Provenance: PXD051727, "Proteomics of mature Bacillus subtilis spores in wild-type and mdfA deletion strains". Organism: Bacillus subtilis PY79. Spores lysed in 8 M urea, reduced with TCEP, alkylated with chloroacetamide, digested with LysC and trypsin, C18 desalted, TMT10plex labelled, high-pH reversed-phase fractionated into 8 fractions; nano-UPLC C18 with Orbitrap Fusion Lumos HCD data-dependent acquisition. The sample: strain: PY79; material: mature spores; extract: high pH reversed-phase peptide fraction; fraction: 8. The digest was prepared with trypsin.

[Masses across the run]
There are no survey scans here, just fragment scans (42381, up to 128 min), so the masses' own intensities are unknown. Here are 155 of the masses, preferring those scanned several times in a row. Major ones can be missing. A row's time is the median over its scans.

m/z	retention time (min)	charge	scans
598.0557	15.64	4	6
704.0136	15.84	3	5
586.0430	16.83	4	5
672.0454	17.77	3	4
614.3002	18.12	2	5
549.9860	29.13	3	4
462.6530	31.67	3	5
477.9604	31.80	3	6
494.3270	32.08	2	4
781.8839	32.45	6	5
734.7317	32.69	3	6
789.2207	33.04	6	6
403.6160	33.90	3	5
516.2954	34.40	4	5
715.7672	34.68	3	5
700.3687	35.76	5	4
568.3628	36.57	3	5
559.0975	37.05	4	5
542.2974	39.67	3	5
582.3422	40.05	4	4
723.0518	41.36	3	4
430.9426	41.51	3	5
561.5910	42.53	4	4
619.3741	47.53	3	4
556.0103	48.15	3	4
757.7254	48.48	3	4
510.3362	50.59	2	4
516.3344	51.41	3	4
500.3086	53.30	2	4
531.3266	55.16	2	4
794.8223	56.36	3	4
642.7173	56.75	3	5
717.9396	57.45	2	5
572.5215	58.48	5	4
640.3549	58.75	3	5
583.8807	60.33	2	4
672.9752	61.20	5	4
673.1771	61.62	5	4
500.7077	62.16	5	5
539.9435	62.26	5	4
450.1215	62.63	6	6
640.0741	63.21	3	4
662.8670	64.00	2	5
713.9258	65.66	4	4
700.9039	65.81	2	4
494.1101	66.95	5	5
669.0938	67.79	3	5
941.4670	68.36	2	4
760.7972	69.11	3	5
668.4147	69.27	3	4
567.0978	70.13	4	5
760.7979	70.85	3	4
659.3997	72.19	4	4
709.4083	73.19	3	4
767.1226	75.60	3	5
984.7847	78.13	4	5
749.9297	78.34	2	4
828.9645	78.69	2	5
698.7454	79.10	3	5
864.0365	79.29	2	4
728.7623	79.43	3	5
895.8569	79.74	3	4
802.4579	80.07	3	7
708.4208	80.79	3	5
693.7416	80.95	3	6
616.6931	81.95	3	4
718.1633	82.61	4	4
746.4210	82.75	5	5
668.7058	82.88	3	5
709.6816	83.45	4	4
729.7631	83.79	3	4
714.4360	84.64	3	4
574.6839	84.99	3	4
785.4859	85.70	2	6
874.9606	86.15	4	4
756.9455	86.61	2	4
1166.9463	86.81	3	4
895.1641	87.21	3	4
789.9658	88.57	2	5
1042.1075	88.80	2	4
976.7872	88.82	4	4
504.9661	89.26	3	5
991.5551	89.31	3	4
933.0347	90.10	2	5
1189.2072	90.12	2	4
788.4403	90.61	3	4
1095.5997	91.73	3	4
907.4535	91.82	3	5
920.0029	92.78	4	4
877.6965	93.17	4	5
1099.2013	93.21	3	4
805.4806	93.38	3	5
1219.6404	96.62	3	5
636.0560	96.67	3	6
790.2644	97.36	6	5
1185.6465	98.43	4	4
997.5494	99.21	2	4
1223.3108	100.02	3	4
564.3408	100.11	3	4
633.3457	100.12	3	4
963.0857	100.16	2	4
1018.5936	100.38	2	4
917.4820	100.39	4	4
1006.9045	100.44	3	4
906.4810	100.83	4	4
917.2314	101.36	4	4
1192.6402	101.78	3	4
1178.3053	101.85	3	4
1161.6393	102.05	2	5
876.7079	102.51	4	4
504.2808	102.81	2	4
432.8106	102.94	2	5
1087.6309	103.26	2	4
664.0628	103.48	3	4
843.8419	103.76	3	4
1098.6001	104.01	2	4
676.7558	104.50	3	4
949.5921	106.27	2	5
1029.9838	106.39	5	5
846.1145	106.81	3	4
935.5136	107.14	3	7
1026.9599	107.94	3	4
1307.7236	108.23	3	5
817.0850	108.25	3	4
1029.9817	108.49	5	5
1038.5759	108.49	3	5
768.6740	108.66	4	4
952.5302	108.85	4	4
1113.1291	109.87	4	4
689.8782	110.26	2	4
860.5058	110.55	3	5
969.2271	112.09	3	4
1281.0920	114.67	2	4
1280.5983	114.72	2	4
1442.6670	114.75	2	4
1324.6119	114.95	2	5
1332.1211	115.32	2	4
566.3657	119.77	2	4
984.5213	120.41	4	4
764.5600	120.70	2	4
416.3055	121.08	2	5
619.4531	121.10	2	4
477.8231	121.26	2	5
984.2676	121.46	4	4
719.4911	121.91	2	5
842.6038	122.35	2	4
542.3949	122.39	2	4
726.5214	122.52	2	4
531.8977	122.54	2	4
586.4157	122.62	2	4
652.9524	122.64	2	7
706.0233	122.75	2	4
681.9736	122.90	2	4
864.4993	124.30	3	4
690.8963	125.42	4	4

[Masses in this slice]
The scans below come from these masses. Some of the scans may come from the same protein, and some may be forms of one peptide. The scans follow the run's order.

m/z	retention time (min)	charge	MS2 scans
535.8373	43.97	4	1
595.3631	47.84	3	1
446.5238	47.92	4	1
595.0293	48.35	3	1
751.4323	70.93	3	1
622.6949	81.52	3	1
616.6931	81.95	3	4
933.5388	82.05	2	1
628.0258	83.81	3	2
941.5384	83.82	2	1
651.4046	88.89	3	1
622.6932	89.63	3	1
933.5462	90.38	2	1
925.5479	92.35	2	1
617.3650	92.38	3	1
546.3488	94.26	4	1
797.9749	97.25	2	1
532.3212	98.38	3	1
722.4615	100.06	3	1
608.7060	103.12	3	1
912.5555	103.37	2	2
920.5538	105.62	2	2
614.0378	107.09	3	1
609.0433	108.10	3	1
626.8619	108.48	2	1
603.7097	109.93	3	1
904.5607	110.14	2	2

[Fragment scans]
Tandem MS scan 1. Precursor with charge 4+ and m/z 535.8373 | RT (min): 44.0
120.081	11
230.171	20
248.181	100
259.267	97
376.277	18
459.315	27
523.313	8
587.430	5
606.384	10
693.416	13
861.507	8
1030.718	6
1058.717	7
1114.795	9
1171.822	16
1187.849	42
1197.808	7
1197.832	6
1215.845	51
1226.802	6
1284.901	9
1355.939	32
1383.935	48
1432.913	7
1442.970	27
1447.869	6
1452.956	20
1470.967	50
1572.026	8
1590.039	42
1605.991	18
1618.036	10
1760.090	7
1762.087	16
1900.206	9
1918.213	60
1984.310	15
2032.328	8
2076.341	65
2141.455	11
Peptide: (+229.16)-K(+229.16)LK(+229.16)GTPASFM(+15.99)K(+229.16), 99%
From: NADH dehydrogenase-like protein YumB (yumB, O05267)
Identified fragments:
376.28  y1
523.31  y2
587.43  b1
1114.80  b4
1215.85  b5
1383.94  b7
1470.97  b8
1618.04  b9
459.32  y2-CH4SO
606.38  y3-CH4SO
693.42  y4-CH4SO
861.51  y6-CH4SO
1197.83  b5-H2O
1452.96  b8-H2O
1187.85  a5
1355.94  a7
1442.97  a8
1590.04  a9
120.08  imm F
230.17  tag ion

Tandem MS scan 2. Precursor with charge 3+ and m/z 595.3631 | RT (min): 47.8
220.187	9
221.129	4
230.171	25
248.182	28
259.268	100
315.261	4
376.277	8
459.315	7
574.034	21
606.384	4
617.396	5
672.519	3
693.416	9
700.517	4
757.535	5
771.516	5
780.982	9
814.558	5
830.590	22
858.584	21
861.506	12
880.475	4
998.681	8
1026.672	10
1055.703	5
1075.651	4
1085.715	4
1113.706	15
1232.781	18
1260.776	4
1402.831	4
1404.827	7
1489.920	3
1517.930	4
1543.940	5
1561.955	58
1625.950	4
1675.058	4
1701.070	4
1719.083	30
Peptide: (+229.16)-LK(+229.16)GTPASFM(+15.99)K(+229.16) via the M+1 peak, 85%
From: NADH dehydrogenase-like protein YumB (yumB, O05267)
Identified fragments:
376.28  y1
700.52  b2
757.54  b3
858.58  b4
1026.67  b6
1113.71  b7
1260.78  b8
459.32  y2-CH4SO
606.38  y3-CH4SO
693.42  y4-CH4SO
861.51  y6-CH4SO
315.26  a1
672.52  a2
830.59  a4
998.68  a6
1085.72  a7
1232.78  a8
230.17  tag ion

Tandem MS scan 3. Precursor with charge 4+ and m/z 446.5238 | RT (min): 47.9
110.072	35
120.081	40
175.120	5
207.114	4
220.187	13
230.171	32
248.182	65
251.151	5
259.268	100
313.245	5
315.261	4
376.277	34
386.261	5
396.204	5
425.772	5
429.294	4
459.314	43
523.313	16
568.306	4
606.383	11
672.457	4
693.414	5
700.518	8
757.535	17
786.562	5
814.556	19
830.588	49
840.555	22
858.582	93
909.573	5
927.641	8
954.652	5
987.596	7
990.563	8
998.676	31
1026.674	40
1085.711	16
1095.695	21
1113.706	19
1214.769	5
Against scan 1, the neutral mass is about 357.25 Da lighter. Shared peaks include that scan's y1 and y2. Moved by the same mass: that scan's b4 to 757.54 (b3 here), b5 to 858.58 (b4 here), b7 to 1026.67 (b6 here), b8 to 1113.71 (b7 here).
Peptide: (+229.16)-LK(+229.16)GTPASFM(+15.99)K(+229.16), 99%
From: NADH dehydrogenase-like protein YumB (yumB, O05267)
Identified fragments:
376.28  y1
523.31  y2
700.52  b2
757.54  b3
858.58  b4
1026.67  b6
1113.71  b7
459.31  y2-CH4SO
606.38  y3-CH4SO
693.41  y4-CH4SO
1095.70  b7-H2O
315.26  a1
830.59  a4
998.68  a6
1085.71  a7
120.08  imm F
230.17  tag ion

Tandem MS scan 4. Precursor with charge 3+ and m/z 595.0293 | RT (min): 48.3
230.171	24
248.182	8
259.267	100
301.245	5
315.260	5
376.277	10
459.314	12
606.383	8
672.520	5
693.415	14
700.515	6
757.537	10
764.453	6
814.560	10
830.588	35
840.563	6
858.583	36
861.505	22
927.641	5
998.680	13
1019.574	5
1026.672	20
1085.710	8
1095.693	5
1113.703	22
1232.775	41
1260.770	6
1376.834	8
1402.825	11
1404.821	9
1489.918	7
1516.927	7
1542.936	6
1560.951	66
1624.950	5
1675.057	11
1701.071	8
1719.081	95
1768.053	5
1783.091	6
Same neutral mass as scan 3, at another charge and at about the same time. The peaks in common include that scan's b2, b3, b4, b6, b7 and y1.
Peptide: (+229.16)-LK(+229.16)GTPASFM(+15.99)K(+229.16), 99%
From: NADH dehydrogenase-like protein YumB (yumB, O05267)
Identified fragments:
376.28  y1
700.52  b2
757.54  b3
858.58  b4
1026.67  b6
1113.70  b7
1260.77  b8
459.31  y2-CH4SO
606.38  y3-CH4SO
693.42  y4-CH4SO
764.45  y5-CH4SO
861.51  y6-CH4SO
1019.57  y8-CH4SO
1376.83  y9-CH4SO
840.56  b4-H2O
1095.69  b7-H2O
315.26  a1
672.52  a2
830.59  a4
998.68  a6
1085.71  a7
1232.78  a8
230.17  tag ion

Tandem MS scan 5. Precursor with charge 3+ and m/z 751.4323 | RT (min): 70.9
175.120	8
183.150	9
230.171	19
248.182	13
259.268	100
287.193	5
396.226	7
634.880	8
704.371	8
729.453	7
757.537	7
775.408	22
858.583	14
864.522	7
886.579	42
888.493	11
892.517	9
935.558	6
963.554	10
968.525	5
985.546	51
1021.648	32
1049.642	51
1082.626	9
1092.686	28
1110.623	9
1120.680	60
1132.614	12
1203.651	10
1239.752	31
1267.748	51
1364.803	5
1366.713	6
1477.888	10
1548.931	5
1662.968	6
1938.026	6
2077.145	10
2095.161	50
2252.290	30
Peptide: (+229.16)-GLK(+229.16)EYAFPIANINTSR, 99%
From: NADH dehydrogenase-like protein YumB (yumB, O05267)
Identified fragments:
175.12  y1
704.37  y6
775.41  y7
888.49  y8
985.55  y9
1132.61  y10
1203.65  y11
1366.71  y12
287.19  b1
757.54  b3
886.58  b4
1049.64  b5
1120.68  b6
1267.75  b7
1364.80  b8
1477.89  b9
1548.93  b10
1662.97  b11
968.53  y9-NH3
858.58  a4
1021.65  a5
1092.69  a6
1239.75  a7
2252.29  precursor
396.23  internal PIAN
230.17  tag ion

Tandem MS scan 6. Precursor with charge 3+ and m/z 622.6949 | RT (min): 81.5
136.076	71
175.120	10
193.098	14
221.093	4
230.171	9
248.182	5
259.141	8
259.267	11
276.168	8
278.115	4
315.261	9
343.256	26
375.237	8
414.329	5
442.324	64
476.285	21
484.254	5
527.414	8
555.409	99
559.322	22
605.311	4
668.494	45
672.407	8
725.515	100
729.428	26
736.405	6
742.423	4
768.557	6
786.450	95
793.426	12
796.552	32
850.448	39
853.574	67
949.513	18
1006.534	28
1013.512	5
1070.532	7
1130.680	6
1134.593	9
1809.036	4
Peptide: (+229.16)-IVILGAGYGGLM(+15.99)TVTR, 99%
From: NADH dehydrogenase-like protein YumB (yumB, O05267)
Identified fragments:
175.12  y1
276.17  y2
375.24  y3
476.29  y4
736.41  y6
793.43  y7
850.45  y8
1013.51  y9
1070.53  y10
343.26  b1
442.32  b2
555.41  b3
668.49  b4
725.52  b5
796.55  b6
853.57  b7
1130.68  b10
259.14  y2-NH3
559.32  y5-CH4SO
605.31  y5-H2O
672.41  y6-CH4SO
729.43  y7-CH4SO
786.45  y8-CH4SO
949.51  y9-CH4SO
1006.53  y10-CH4SO
1134.59  y12-CH4SO
315.26  a1
414.33  a2
527.41  a3
768.56  a6
193.10  internal GY-CO
221.09  internal GY
278.12  internal GYG
136.08  imm Y
230.17  tag ion

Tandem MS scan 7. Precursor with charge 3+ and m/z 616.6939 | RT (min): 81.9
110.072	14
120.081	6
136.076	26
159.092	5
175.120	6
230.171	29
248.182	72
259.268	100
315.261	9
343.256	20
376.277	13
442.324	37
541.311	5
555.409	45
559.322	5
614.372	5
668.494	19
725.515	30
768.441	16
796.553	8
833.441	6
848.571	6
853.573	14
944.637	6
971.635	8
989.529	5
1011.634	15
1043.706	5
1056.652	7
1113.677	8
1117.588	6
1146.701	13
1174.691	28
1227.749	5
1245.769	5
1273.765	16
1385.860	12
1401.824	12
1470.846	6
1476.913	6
Peptide: (+229.16)-IVILGAGYGGLM(+15.99)T(-18.01)VTR, 40%; alternatively (+229.16)-IVILGAGYGGLM(+15.99)TVT(-18.01)R, 40%
From: NADH dehydrogenase-like protein YumB (yumB, O05267)
Identified fragments for the leading candidate:
175.12  y1
343.26  b1
442.32  b2
555.41  b3
668.49  b4
725.52  b5
796.55  b6
853.57  b7
541.31  y5-CH4SO
768.44  y8-CH4SO
315.26  a1
136.08  imm Y
230.17  tag ion

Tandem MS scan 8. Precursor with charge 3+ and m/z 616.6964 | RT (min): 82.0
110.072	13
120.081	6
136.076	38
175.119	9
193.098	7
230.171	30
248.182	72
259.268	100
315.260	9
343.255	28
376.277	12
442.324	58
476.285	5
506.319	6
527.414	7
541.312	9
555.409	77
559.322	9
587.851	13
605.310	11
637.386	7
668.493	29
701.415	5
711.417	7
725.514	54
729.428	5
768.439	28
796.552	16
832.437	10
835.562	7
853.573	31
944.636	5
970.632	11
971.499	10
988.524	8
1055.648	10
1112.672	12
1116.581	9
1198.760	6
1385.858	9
Peptide: (+229.16)-IVILGAGYGGLM(+15.99)T(-18.01)VTR, 15%; alternatively (+229.16)-IVILGAGYGGLM(+15.99)TVT(-18.01)R, 15%
From: NADH dehydrogenase-like protein YumB (yumB, O05267), if the peptide is right
Identified fragments for the leading candidate:
175.12  y1
605.31  y5
832.44  y8
343.26  b1
442.32  b2
555.41  b3
668.49  b4
725.51  b5
796.55  b6
853.57  b7
541.31  y5-CH4SO
711.42  y7-CH4SO
768.44  y8-CH4SO
988.52  y10-CH4SO
1116.58  y12-CH4SO
835.56  b7-H2O
1055.65  b9-H2O
1112.67  b10-H2O
315.26  a1
527.41  a3
136.08  imm Y
230.17  tag ion

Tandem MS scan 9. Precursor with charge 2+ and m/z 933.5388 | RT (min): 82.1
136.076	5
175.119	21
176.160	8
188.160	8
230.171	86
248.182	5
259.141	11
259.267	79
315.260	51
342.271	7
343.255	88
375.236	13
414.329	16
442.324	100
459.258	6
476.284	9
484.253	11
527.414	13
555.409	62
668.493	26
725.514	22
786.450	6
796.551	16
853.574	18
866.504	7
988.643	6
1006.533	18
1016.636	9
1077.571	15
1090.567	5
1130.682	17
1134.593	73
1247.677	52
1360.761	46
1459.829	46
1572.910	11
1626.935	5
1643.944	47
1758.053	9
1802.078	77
Same neutral mass as scan 6, at another charge. The peaks in common include that scan's b4, b5, b6, b7, b10, y1, y3 and y4.
Peptide: (+229.16)-IVILGAGYGGLM(+15.99)TVTR, 99%
From: NADH dehydrogenase-like protein YumB (yumB, O05267)
Identified fragments:
175.12  y1
375.24  y3
476.28  y4
343.26  b1
442.32  b2
555.41  b3
668.49  b4
725.51  b5
796.55  b6
853.57  b7
1016.64  b8
1130.68  b10
259.14  y2-NH3
459.26  y4-NH3
786.45  y8-CH4SO
1006.53  y10-CH4SO
1077.57  y11-CH4SO
1134.59  y12-CH4SO
1247.68  y13-CH4SO
1360.76  y14-CH4SO
1459.83  y15-CH4SO
1572.91  b14-H2O
315.26  a1
414.33  a2
527.41  a3
988.64  a8
136.08  imm Y
230.17  tag ion

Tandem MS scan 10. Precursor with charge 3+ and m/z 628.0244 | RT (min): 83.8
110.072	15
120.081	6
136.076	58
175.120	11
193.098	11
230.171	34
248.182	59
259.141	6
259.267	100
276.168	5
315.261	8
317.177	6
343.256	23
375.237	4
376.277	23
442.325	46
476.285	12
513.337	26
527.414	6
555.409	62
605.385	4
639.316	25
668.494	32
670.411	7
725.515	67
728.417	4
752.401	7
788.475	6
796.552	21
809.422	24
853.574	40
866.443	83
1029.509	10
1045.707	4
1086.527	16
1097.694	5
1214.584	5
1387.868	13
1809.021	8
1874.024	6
Against scan 9, this peptide measures about 15.99 Da heavier. Recurring here: scan 9's b3, b4, b5, b6, b7, y1, y3 and y4.
Peptide: (+229.16)-IVILGAGYGGLM(+31.99)TVTR, 90%
From: NADH dehydrogenase-like protein YumB (yumB, O05267)
Identified fragments:
175.12  y1
276.17  y2
375.24  y3
476.29  y4
639.32  y5
752.40  y6
809.42  y7
866.44  y8
1029.51  y9
1086.53  y10
1214.58  y12
343.26  b1
442.33  b2
555.41  b3
668.49  b4
725.52  b5
796.55  b6
853.57  b7
259.14  y2-NH3
315.26  a1
527.41  a3
136.08  imm Y
230.17  tag ion

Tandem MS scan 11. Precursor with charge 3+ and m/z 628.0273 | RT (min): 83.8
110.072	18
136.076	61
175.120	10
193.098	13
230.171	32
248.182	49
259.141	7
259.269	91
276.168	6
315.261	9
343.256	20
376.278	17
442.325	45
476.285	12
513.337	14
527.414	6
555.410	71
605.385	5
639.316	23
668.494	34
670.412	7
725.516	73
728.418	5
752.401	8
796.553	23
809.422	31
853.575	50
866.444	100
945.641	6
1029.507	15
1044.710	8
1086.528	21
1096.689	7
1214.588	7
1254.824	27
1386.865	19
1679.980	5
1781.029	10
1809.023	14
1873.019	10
Same precursor as scan 10 and at about the same time. The peaks in common include that scan's y4, y5, y6, y7, y8, y9, y10 and y12.
Peptide: (+229.16)-IVILGAGYGGLM(+31.99)TVTR, 90%
From: NADH dehydrogenase-like protein YumB (yumB, O05267)
Identified fragments:
175.12  y1
276.17  y2
476.29  y4
639.32  y5
752.40  y6
809.42  y7
866.44  y8
1029.51  y9
1086.53  y10
1214.59  y12
343.26  b1
442.33  b2
555.41  b3
668.49  b4
725.52  b5
796.55  b6
853.58  b7
259.14  y2-NH3
315.26  a1
527.41  a3
136.08  imm Y
230.17  tag ion

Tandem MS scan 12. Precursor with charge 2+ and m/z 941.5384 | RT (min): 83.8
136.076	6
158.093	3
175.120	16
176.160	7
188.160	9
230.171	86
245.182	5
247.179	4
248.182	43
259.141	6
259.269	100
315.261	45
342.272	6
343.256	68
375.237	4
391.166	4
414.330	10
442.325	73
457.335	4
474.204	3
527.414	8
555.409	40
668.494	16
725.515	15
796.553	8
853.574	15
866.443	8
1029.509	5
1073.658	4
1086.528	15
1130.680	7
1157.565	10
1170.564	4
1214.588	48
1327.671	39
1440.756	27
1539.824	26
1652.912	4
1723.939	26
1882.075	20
The same neutral mass as scan 11, at another charge and at about the same time. The peaks in common include that scan's b5, b6, b7, y1, y8, y9, y10 and y12.
Peptide: (+229.16)-IVILGAGYGGLM(+31.99)TVTR, 85%
From: NADH dehydrogenase-like protein YumB (yumB, O05267)
Identified fragments:
175.12  y1
375.24  y3
866.44  y8
1029.51  y9
1086.53  y10
1157.57  y11
1214.59  y12
1327.67  y13
1440.76  y14
1539.82  y15
343.26  b1
442.33  b2
555.41  b3
668.49  b4
725.52  b5
796.55  b6
853.57  b7
1073.66  b9
1130.68  b10
158.09  y1-NH3
259.14  y2-NH3
315.26  a1
414.33  a2
527.41  a3
1882.08  precursor
391.17  internal GGLM(+31.99)
136.08  imm Y
230.17  tag ion

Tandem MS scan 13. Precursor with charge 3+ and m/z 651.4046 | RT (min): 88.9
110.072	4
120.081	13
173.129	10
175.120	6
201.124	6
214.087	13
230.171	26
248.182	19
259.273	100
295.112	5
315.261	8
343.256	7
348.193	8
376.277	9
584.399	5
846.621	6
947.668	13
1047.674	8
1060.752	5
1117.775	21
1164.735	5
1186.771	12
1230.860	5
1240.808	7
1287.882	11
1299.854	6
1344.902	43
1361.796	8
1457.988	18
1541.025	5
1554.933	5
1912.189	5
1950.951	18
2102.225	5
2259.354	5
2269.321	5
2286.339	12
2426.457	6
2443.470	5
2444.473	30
Peptide: SLFM(+15.99)IGGLGLTLK(+229.16)K(+229.16), 99%
From: NADH dehydrogenase-like protein YumB (yumB, O05267)
Identified fragments:
376.28  y1
846.62  y3
947.67  y4
1060.75  y5
1117.78  y6
1230.86  y7
1287.88  y8
1344.90  y9
1457.99  y10
201.12  b2
348.19  b3
1541.03  y11-CH4SO
173.13  a2
120.08  imm F
230.17  tag ion

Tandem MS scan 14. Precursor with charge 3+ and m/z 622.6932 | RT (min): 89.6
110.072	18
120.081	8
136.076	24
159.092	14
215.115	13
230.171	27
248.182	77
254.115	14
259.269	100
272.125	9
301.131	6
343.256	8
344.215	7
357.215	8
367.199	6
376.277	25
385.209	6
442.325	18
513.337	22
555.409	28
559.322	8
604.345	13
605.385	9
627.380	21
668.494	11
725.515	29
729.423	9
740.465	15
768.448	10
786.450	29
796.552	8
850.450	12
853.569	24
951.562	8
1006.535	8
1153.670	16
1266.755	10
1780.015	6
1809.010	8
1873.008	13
Same precursor as scan 6, but 8 min later. Shared peaks include that scan's b1, b2, b3, b4, b5, b6, b7 and y8.
Peptide: (+229.16)-IVILGAGYGGLM(+15.99)TVTR, 99%
From: NADH dehydrogenase-like protein YumB (yumB, O05267)
Identified fragments:
850.45  y8
343.26  b1
442.33  b2
555.41  b3
668.49  b4
725.52  b5
796.55  b6
853.57  b7
559.32  y5-CH4SO
729.42  y7-CH4SO
786.45  y8-CH4SO
1006.54  y10-CH4SO
136.08  imm Y
230.17  tag ion

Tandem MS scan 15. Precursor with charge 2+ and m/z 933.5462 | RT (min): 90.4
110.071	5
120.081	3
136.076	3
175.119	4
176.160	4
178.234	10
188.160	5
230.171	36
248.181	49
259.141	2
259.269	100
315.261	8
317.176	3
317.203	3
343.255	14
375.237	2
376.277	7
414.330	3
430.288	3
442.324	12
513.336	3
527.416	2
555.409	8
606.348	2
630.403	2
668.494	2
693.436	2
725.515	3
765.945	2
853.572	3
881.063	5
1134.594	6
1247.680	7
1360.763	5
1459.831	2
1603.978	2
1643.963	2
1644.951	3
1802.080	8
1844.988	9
The same precursor as scan 9, but 8 min later. Recurring here: scan 9's b1, b2, b3, b4, b5, b7, y1 and y3.
Peptide: (+229.16)-IVILGAGYGGLM(+15.99)TVTR, 90%
From: NADH dehydrogenase-like protein YumB (yumB, O05267)
Identified fragments:
175.12  y1
375.24  y3
343.26  b1
442.32  b2
555.41  b3
668.49  b4
725.52  b5
853.57  b7
259.14  y2-NH3
1134.59  y12-CH4SO
1247.68  y13-CH4SO
1360.76  y14-CH4SO
1459.83  y15-CH4SO
315.26  a1
414.33  a2
527.42  a3
136.08  imm Y
230.17  tag ion

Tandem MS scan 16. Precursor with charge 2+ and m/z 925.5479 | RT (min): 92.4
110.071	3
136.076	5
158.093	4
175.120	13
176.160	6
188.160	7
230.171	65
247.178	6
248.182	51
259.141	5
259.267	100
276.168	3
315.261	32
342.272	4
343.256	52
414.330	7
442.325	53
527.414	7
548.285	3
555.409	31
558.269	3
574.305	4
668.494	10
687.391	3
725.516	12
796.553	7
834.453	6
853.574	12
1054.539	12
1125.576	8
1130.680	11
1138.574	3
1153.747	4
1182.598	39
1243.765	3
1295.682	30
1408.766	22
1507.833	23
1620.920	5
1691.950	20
Relative to scan 14, the neutral mass is about 15.98 Da lighter. Shared peaks include that scan's b1, b2, b3, b4, b5, b6 and b7.
Peptide: (+229.16)-IVILGAGYGGLMTVTR, 90%
From: NADH dehydrogenase-like protein YumB (yumB, O05267)
Identified fragments:
175.12  y1
276.17  y2
834.45  y8
1054.54  y10
1125.58  y11
1182.60  y12
1295.68  y13
1408.77  y14
1507.83  y15
343.26  b1
442.33  b2
555.41  b3
668.49  b4
725.52  b5
796.55  b6
853.57  b7
1130.68  b10
1243.77  b11
158.09  y1-NH3
259.14  y2-NH3
315.26  a1
414.33  a2
527.41  a3
136.08  imm Y
230.17  tag ion

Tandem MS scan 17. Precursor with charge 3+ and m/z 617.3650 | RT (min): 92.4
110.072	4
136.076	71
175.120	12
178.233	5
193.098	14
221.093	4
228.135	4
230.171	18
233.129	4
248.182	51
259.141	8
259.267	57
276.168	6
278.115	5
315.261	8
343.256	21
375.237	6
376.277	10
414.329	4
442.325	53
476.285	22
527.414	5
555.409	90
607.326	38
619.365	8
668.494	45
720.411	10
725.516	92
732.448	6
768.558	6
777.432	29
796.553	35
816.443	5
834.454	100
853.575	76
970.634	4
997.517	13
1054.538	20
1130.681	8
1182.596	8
The same neutral mass as scan 16, at another charge and at about the same time. Shared peaks include scan 16's b6, b7, b10, y1, y2, y8, y10 and y12.
Peptide: (+229.16)-IVILGAGYGGLMTVTR, 99%
From: NADH dehydrogenase-like protein YumB (yumB, O05267)
Identified fragments:
175.12  y1
276.17  y2
375.24  y3
476.29  y4
607.33  y5
720.41  y6
777.43  y7
834.45  y8
997.52  y9
1054.54  y10
1182.60  y12
343.26  b1
442.33  b2
555.41  b3
668.49  b4
725.52  b5
796.55  b6
853.58  b7
1130.68  b10
259.14  y2-NH3
816.44  y8-H2O
315.26  a1
414.33  a2
527.41  a3
768.56  a6
193.10  internal GY-CO
221.09  internal GY
228.14  internal GGL
278.12  internal GYG
136.08  imm Y
230.17  tag ion

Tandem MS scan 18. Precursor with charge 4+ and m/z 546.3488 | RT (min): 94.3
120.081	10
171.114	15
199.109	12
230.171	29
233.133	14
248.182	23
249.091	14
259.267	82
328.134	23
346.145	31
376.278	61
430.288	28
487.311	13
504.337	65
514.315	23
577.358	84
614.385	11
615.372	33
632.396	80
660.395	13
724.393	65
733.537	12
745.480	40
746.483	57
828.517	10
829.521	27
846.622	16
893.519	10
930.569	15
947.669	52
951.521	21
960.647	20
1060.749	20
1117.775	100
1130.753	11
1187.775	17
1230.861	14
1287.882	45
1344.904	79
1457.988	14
Peptide: (+229.16)-SLFM(+15.99)IGGLGLTLK(+229.16)K(+229.16) via the M+1 peak, 99%
From: NADH dehydrogenase-like protein YumB (yumB, O05267)
Identified fragments:
376.28  y1
733.54  y2
846.62  y3
947.67  y4
1060.75  y5
1117.78  y6
1230.86  y7
1287.88  y8
1344.90  y9
1457.99  y10
430.29  b2
577.36  b3
724.39  b4
951.52  b7
660.40  b4-CH4SO
171.11  internal IG
120.08  imm F
230.17  tag ion

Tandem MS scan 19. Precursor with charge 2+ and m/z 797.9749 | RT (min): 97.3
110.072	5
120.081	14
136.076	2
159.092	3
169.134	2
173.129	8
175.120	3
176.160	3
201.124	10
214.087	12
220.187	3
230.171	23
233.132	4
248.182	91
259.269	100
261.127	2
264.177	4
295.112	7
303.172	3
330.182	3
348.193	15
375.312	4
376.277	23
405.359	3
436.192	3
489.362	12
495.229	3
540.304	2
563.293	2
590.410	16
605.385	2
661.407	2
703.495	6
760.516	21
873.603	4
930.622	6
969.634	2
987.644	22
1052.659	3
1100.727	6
Against scan 13, the neutral mass is about 357.26 Da lighter. The peaks in common include that scan's b2, b3 and y1. Shifted by that mass: that scan's y3 to 489.36 (y2 here), y4 to 590.41 (y3 here), y5 to 703.50 (y4 here), y6 to 760.52 (y5 here), y7 to 873.60 (y6 here).
Peptide: SLFM(+15.99)IGGLGLTLK(+229.16), 99%
From: NADH dehydrogenase-like protein YumB (yumB, O05267)
Identified fragments:
376.28  y1
489.36  y2
590.41  y3
703.50  y4
760.52  y5
873.60  y6
930.62  y7
987.64  y8
1100.73  y9
201.12  b2
348.19  b3
495.23  b4
969.63  y8-H2O
330.18  b3-H2O
173.13  a2
120.08  imm F
230.17  tag ion

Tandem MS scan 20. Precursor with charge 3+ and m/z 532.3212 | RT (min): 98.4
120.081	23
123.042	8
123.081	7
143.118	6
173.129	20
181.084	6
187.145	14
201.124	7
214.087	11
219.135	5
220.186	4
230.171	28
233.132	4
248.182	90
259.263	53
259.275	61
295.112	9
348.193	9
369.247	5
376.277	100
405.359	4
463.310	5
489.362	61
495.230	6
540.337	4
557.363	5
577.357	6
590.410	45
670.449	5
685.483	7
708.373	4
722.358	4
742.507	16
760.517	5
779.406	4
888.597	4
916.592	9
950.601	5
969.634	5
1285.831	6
Same neutral mass as scan 19, in a different charge state. The peaks in common include scan 19's b2, b3, b4, y1, y2, y3 and y5.
Peptide: SLFM(+15.99)IGGLGLTLK(+229.16), 99%
From: NADH dehydrogenase-like protein YumB (yumB, O05267)
Identified fragments:
376.28  y1
489.36  y2
590.41  y3
760.52  y5
201.12  b2
348.19  b3
495.23  b4
722.36  b7
685.48  y4-H2O
742.51  y5-H2O
969.63  y8-H2O
173.13  a2
295.11  internal FM(+15.99)
120.08  imm F
230.17  tag ion

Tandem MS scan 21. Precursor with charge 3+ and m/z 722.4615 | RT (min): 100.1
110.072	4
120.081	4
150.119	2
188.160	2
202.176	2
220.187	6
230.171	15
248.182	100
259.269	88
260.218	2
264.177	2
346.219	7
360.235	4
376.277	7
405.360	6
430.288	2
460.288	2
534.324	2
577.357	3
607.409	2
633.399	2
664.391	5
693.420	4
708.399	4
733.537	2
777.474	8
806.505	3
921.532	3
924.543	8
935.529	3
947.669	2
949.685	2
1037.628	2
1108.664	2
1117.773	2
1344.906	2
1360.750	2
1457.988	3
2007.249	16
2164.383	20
Relative to scan 13, the neutral mass is about 213.17 Da heavier. Shared peaks include that scan's y1, y4, y6, y9 and y10.
Peptide: (+229.16)-SLFMIGGLGLTLK(+229.16)K(+229.16), 90%
From: NADH dehydrogenase-like protein YumB (yumB, O05267)
Identified fragments:
376.28  y1
733.54  y2
947.67  y4
1117.77  y6
1344.91  y9
1457.99  y10
430.29  b2
577.36  b3
708.40  b4
935.53  b7
120.08  imm F
230.17  tag ion

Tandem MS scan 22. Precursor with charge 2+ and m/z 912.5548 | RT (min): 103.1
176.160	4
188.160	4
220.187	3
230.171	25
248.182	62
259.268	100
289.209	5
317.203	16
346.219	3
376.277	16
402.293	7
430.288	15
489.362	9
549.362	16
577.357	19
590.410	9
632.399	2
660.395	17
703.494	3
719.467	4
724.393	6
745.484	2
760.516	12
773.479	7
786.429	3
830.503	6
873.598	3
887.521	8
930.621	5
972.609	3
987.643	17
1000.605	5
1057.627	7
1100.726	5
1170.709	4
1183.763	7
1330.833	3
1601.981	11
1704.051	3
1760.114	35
Compared with scan 20, the neutral mass is about 229.15 Da heavier. Recurring here: scan 20's y1, y2, y3 and y5. Moved by the same mass: that scan's b2 to 430.29, b3 to 577.36, b4 to 724.39.
Peptide: (+229.16)-SLFM(+15.99)IGGLGLTLK(+229.16), 99%
From: NADH dehydrogenase-like protein YumB (yumB, O05267)
Identified fragments:
376.28  y1
489.36  y2
590.41  y3
703.49  y4
760.52  y5
873.60  y6
930.62  y7
987.64  y8
1100.73  y9
317.20  b1
430.29  b2
577.36  b3
724.39  b4
1183.76  y10-CH4SO
1330.83  y11-CH4SO
660.40  b4-CH4SO
773.48  b5-CH4SO
830.50  b6-CH4SO
887.52  b7-CH4SO
1000.61  b8-CH4SO
1057.63  b9-CH4SO
1170.71  b10-CH4SO
289.21  a1
402.29  a2
549.36  a3
230.17  tag ion

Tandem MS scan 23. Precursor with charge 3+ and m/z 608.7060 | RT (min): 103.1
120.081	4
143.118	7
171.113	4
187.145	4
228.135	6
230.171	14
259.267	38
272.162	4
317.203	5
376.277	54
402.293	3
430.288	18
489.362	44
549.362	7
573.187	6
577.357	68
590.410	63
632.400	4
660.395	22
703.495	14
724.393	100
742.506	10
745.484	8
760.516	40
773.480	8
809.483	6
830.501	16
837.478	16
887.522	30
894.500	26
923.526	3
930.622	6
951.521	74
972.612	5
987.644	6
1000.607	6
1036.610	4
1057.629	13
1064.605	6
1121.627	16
The same neutral mass as scan 22, at another charge and at about the same time. Recurring here: that scan's b4, y1, y2, y3, y4, y5, y7 and y8.
Peptide: (+229.16)-SLFM(+15.99)IGGLGLTLK(+229.16), 99%
From: NADH dehydrogenase-like protein YumB (yumB, O05267)
Identified fragments:
376.28  y1
489.36  y2
590.41  y3
703.50  y4
760.52  y5
930.62  y7
987.64  y8
317.20  b1
430.29  b2
577.36  b3
724.39  b4
837.48  b5
894.50  b6
951.52  b7
1064.61  b8
1121.63  b9
742.51  y5-H2O
660.40  b4-CH4SO
773.48  b5-CH4SO
830.50  b6-CH4SO
887.52  b7-CH4SO
1000.61  b8-CH4SO
1057.63  b9-CH4SO
402.29  a2
549.36  a3
809.48  a5
923.53  a7
1036.61  a8
143.12  internal IG-CO
171.11  internal IG
228.14  internal IGG
272.16  internal GLT
120.08  imm F
230.17  tag ion

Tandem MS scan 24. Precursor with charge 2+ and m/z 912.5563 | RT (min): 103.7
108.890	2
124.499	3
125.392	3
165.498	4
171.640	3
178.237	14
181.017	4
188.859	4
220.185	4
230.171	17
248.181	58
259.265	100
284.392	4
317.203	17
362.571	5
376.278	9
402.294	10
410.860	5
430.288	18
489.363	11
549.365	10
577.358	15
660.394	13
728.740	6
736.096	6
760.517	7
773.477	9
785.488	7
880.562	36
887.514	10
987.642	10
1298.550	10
The same neutral mass as scan 23, at another charge. Recurring here: scan 23's b1, b2, b3, y1, y2, y5 and y8.
Peptide: (+229.16)-SLFM(+15.99)IGGLGLTLK(+229.16), 99%
From: NADH dehydrogenase-like protein YumB (yumB, O05267)
Identified fragments:
376.28  y1
489.36  y2
760.52  y5
987.64  y8
317.20  b1
430.29  b2
577.36  b3
660.39  b4-CH4SO
773.48  b5-CH4SO
402.29  a2
549.37  a3
880.56  precursor-CH4SO++
230.17  tag ion

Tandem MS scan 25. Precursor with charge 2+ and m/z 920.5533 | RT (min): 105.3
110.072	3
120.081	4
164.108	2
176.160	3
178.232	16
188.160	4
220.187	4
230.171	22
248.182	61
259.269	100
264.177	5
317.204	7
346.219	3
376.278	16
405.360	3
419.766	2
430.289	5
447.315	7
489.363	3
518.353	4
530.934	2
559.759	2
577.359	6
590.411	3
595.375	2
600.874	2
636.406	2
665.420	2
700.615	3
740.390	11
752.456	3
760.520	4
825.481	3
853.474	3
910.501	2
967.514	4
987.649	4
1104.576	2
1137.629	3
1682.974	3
Compared with scan 24, the neutral mass is about 15.99 Da heavier. Shared peaks include that scan's b1, b2, b3, y1, y2, y5 and y8.
Peptide: (+229.16)-SLFM(+31.99)IGGLGLTLK(+229.16), 90%
From: NADH dehydrogenase-like protein YumB (yumB, O05267)
Identified fragments:
376.28  y1
489.36  y2
590.41  y3
760.52  y5
987.65  y8
317.20  b1
430.29  b2
577.36  b3
740.39  b4
853.47  b5
910.50  b6
967.51  b7
1137.63  b9
825.48  a5
120.08  imm F
230.17  tag ion

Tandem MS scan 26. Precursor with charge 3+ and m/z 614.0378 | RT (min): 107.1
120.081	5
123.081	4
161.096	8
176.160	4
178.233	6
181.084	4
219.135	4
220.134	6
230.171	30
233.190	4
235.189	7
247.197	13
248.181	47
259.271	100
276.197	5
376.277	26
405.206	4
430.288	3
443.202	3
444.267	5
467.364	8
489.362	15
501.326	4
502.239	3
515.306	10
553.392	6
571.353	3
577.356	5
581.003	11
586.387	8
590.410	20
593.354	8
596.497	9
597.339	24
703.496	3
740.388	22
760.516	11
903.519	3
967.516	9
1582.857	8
Same neutral mass as scan 25, in a different charge state, but 2 min later. Shared peaks include that scan's b2, b3, b4, b7, y1, y2, y3 and y5.
Peptide: (+229.16)-SLFM(+31.99)IGGLGLTLK(+229.16), 90%
From: NADH dehydrogenase-like protein YumB (yumB, O05267)
Identified fragments:
376.28  y1
489.36  y2
590.41  y3
703.50  y4
760.52  y5
430.29  b2
577.36  b3
740.39  b4
967.52  b7
120.08  imm F
230.17  tag ion

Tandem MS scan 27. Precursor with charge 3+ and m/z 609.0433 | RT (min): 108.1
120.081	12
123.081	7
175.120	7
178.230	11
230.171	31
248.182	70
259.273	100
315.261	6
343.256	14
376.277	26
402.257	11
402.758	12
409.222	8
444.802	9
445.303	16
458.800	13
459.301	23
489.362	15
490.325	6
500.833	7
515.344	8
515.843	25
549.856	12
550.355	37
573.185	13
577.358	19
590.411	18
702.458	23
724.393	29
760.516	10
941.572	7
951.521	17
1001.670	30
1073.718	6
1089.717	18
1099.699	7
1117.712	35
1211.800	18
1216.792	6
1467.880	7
Peptide: (+229.16)-SLFM(+15.99)IGGLGLTLK(+229.16) via the M+1 peak, 98%
From: NADH dehydrogenase-like protein YumB (yumB, O05267)
Identified fragments:
376.28  y1
489.36  y2
590.41  y3
760.52  y5
577.36  b3
724.39  b4
951.52  b7
120.08  imm F
230.17  tag ion

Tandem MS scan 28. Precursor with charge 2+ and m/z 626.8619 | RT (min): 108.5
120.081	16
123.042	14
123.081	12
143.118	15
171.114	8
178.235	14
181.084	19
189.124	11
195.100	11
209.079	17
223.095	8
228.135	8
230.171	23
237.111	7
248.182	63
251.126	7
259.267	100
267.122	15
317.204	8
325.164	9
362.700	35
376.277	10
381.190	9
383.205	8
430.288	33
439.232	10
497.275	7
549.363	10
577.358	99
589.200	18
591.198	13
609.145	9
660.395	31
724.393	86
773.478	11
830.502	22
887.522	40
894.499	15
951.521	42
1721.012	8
Compared with scan 22, this peptide measures about 571.39 Da lighter. The peaks in common include scan 22's b1, b2, b3 and b4. Moved by the same mass: that scan's y5 to 189.12 (y2 here).
Peptide: (+229.16)-SLFM(+15.99)IGGLGL, 99%
From: NADH dehydrogenase-like protein YumB (yumB, O05267)
Identified fragments:
189.12  y2
317.20  b1
430.29  b2
577.36  b3
724.39  b4
894.50  b6
951.52  b7
171.11  y2-H2O
660.40  b4-CH4SO
773.48  b5-CH4SO
830.50  b6-CH4SO
887.52  b7-CH4SO
549.36  a3
228.14  internal IGG
120.08  imm F
230.17  tag ion

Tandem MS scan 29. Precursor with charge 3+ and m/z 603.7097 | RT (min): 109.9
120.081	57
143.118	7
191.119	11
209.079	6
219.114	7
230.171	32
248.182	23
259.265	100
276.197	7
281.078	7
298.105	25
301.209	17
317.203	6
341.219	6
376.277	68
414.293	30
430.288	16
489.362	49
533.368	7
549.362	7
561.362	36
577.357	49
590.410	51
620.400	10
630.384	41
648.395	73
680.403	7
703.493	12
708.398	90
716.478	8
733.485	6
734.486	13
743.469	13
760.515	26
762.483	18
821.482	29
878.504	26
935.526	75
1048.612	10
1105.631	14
Peptide: (+229.16)-SLFMIGGLGLTLK(+229.16) via the M+1 peak, 99%
From: NADH dehydrogenase-like protein YumB (yumB, O05267)
Identified fragments:
376.28  y1
489.36  y2
590.41  y3
703.49  y4
760.52  y5
317.20  b1
430.29  b2
577.36  b3
708.40  b4
821.48  b5
878.50  b6
935.53  b7
1048.61  b8
1105.63  b9
549.36  a3
680.40  a4
341.22  internal IGGL
120.08  imm F
230.17  tag ion

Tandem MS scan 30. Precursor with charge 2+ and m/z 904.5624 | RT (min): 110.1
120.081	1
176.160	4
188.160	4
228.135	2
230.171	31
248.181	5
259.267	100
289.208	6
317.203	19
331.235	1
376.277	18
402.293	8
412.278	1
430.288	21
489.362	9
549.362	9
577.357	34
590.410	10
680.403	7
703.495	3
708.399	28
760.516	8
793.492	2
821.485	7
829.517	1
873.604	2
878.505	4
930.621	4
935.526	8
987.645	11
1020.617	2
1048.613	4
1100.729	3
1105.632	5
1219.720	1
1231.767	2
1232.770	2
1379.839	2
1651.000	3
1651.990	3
Relative to scan 22, this peptide measures about 15.98 Da lighter. Recurring here: that scan's y2, y3, y4, y5, y6, y7, y8 and y9. Shifted by that mass: that scan's b4 to 708.40.
Peptide: (+229.16)-SLFMIGGLGLTLK(+229.16), 99%
From: NADH dehydrogenase-like protein YumB (yumB, O05267)
Identified fragments:
376.28  y1
489.36  y2
590.41  y3
703.50  y4
760.52  y5
873.60  y6
930.62  y7
987.65  y8
1100.73  y9
1231.77  y10
317.20  b1
430.29  b2
577.36  b3
708.40  b4
821.49  b5
878.51  b6
935.53  b7
1048.61  b8
1105.63  b9
412.28  b2-H2O
289.21  a1
402.29  a2
549.36  a3
680.40  a4
793.49  a5
1020.62  a8
228.14  internal IGG
120.08  imm F
230.17  tag ion
1232.77  y10 13C

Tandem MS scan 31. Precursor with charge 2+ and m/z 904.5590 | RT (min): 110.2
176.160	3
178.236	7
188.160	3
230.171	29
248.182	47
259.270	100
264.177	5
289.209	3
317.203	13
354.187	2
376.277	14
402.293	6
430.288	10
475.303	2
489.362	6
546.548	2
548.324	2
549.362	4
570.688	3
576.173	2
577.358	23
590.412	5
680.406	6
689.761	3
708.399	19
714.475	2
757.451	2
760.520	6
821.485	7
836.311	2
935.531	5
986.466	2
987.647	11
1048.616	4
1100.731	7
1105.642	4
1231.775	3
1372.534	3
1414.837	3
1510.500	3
The same precursor as scan 30 and at about the same time. Shared peaks include that scan's b9, y1, y2, y3, y5, y8, y9 and y10.
Peptide: (+229.16)-SLFMIGGLGLTLK(+229.16), 99%
From: NADH dehydrogenase-like protein YumB (yumB, O05267)
Identified fragments:
376.28  y1
489.36  y2
590.41  y3
760.52  y5
987.65  y8
1100.73  y9
1231.78  y10
317.20  b1
430.29  b2
577.36  b3
708.40  b4
821.49  b5
935.53  b7
1048.62  b8
1105.64  b9
1414.84  b12-H2O
289.21  a1
402.29  a2
549.36  a3
680.41  a4
230.17  tag ion

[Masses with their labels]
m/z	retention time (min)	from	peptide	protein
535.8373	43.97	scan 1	(+229.16)-K(+229.16)LK(+229.16)GTPASFM(+15.99)K(+229.16)	yumB
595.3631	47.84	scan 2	(+229.16)-LK(+229.16)GTPASFM(+15.99)K(+229.16) via the M+1 peak	yumB
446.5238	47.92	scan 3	(+229.16)-LK(+229.16)GTPASFM(+15.99)K(+229.16)	yumB
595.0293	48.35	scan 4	(+229.16)-LK(+229.16)GTPASFM(+15.99)K(+229.16)	yumB
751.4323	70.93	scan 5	(+229.16)-GLK(+229.16)EYAFPIANINTSR	yumB
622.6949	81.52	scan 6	(+229.16)-IVILGAGYGGLM(+15.99)TVTR	yumB
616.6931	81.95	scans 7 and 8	(+229.16)-IVILGAGYGGLM(+15.99)T(-18.01)VTR (site uncertain)	yumB
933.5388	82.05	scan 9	(+229.16)-IVILGAGYGGLM(+15.99)TVTR	yumB
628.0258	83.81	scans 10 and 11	(+229.16)-IVILGAGYGGLM(+31.99)TVTR	yumB
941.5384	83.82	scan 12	(+229.16)-IVILGAGYGGLM(+31.99)TVTR	yumB
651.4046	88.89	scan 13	SLFM(+15.99)IGGLGLTLK(+229.16)K(+229.16)	yumB
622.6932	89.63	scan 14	(+229.16)-IVILGAGYGGLM(+15.99)TVTR	yumB
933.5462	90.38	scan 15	(+229.16)-IVILGAGYGGLM(+15.99)TVTR	yumB
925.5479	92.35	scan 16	(+229.16)-IVILGAGYGGLMTVTR	yumB
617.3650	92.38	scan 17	(+229.16)-IVILGAGYGGLMTVTR	yumB
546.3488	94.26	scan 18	(+229.16)-SLFM(+15.99)IGGLGLTLK(+229.16)K(+229.16) via the M+1 peak	yumB
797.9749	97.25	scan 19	SLFM(+15.99)IGGLGLTLK(+229.16)	yumB
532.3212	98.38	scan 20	SLFM(+15.99)IGGLGLTLK(+229.16)	yumB
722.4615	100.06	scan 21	(+229.16)-SLFMIGGLGLTLK(+229.16)K(+229.16)	yumB
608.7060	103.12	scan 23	(+229.16)-SLFM(+15.99)IGGLGLTLK(+229.16)	yumB
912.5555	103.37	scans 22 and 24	(+229.16)-SLFM(+15.99)IGGLGLTLK(+229.16)	yumB
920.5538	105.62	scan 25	(+229.16)-SLFM(+31.99)IGGLGLTLK(+229.16)	yumB
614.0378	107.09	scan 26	(+229.16)-SLFM(+31.99)IGGLGLTLK(+229.16)	yumB
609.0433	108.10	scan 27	(+229.16)-SLFM(+15.99)IGGLGLTLK(+229.16) via the M+1 peak	yumB
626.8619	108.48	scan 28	(+229.16)-SLFM(+15.99)IGGLGL	yumB
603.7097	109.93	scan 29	(+229.16)-SLFMIGGLGLTLK(+229.16) via the M+1 peak	yumB
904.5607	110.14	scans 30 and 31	(+229.16)-SLFMIGGLGLTLK(+229.16)	yumB

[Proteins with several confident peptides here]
- Scans 1, 2, 3, 4, 5, 6, 7, 9, 10, 11, 12, 13, 14, 15, 16, 17, 18, 19, 20, 21, 22, 23, 24, 25, 26, 27, 28, 29, 30 and 31: 7 peptides of NADH dehydrogenase-like protein YumB (yumB, O05267). These scans cover residues 8-23, 120-135, 370-380 and 387-400 of its 406 residues. Scan 8 may belong here too.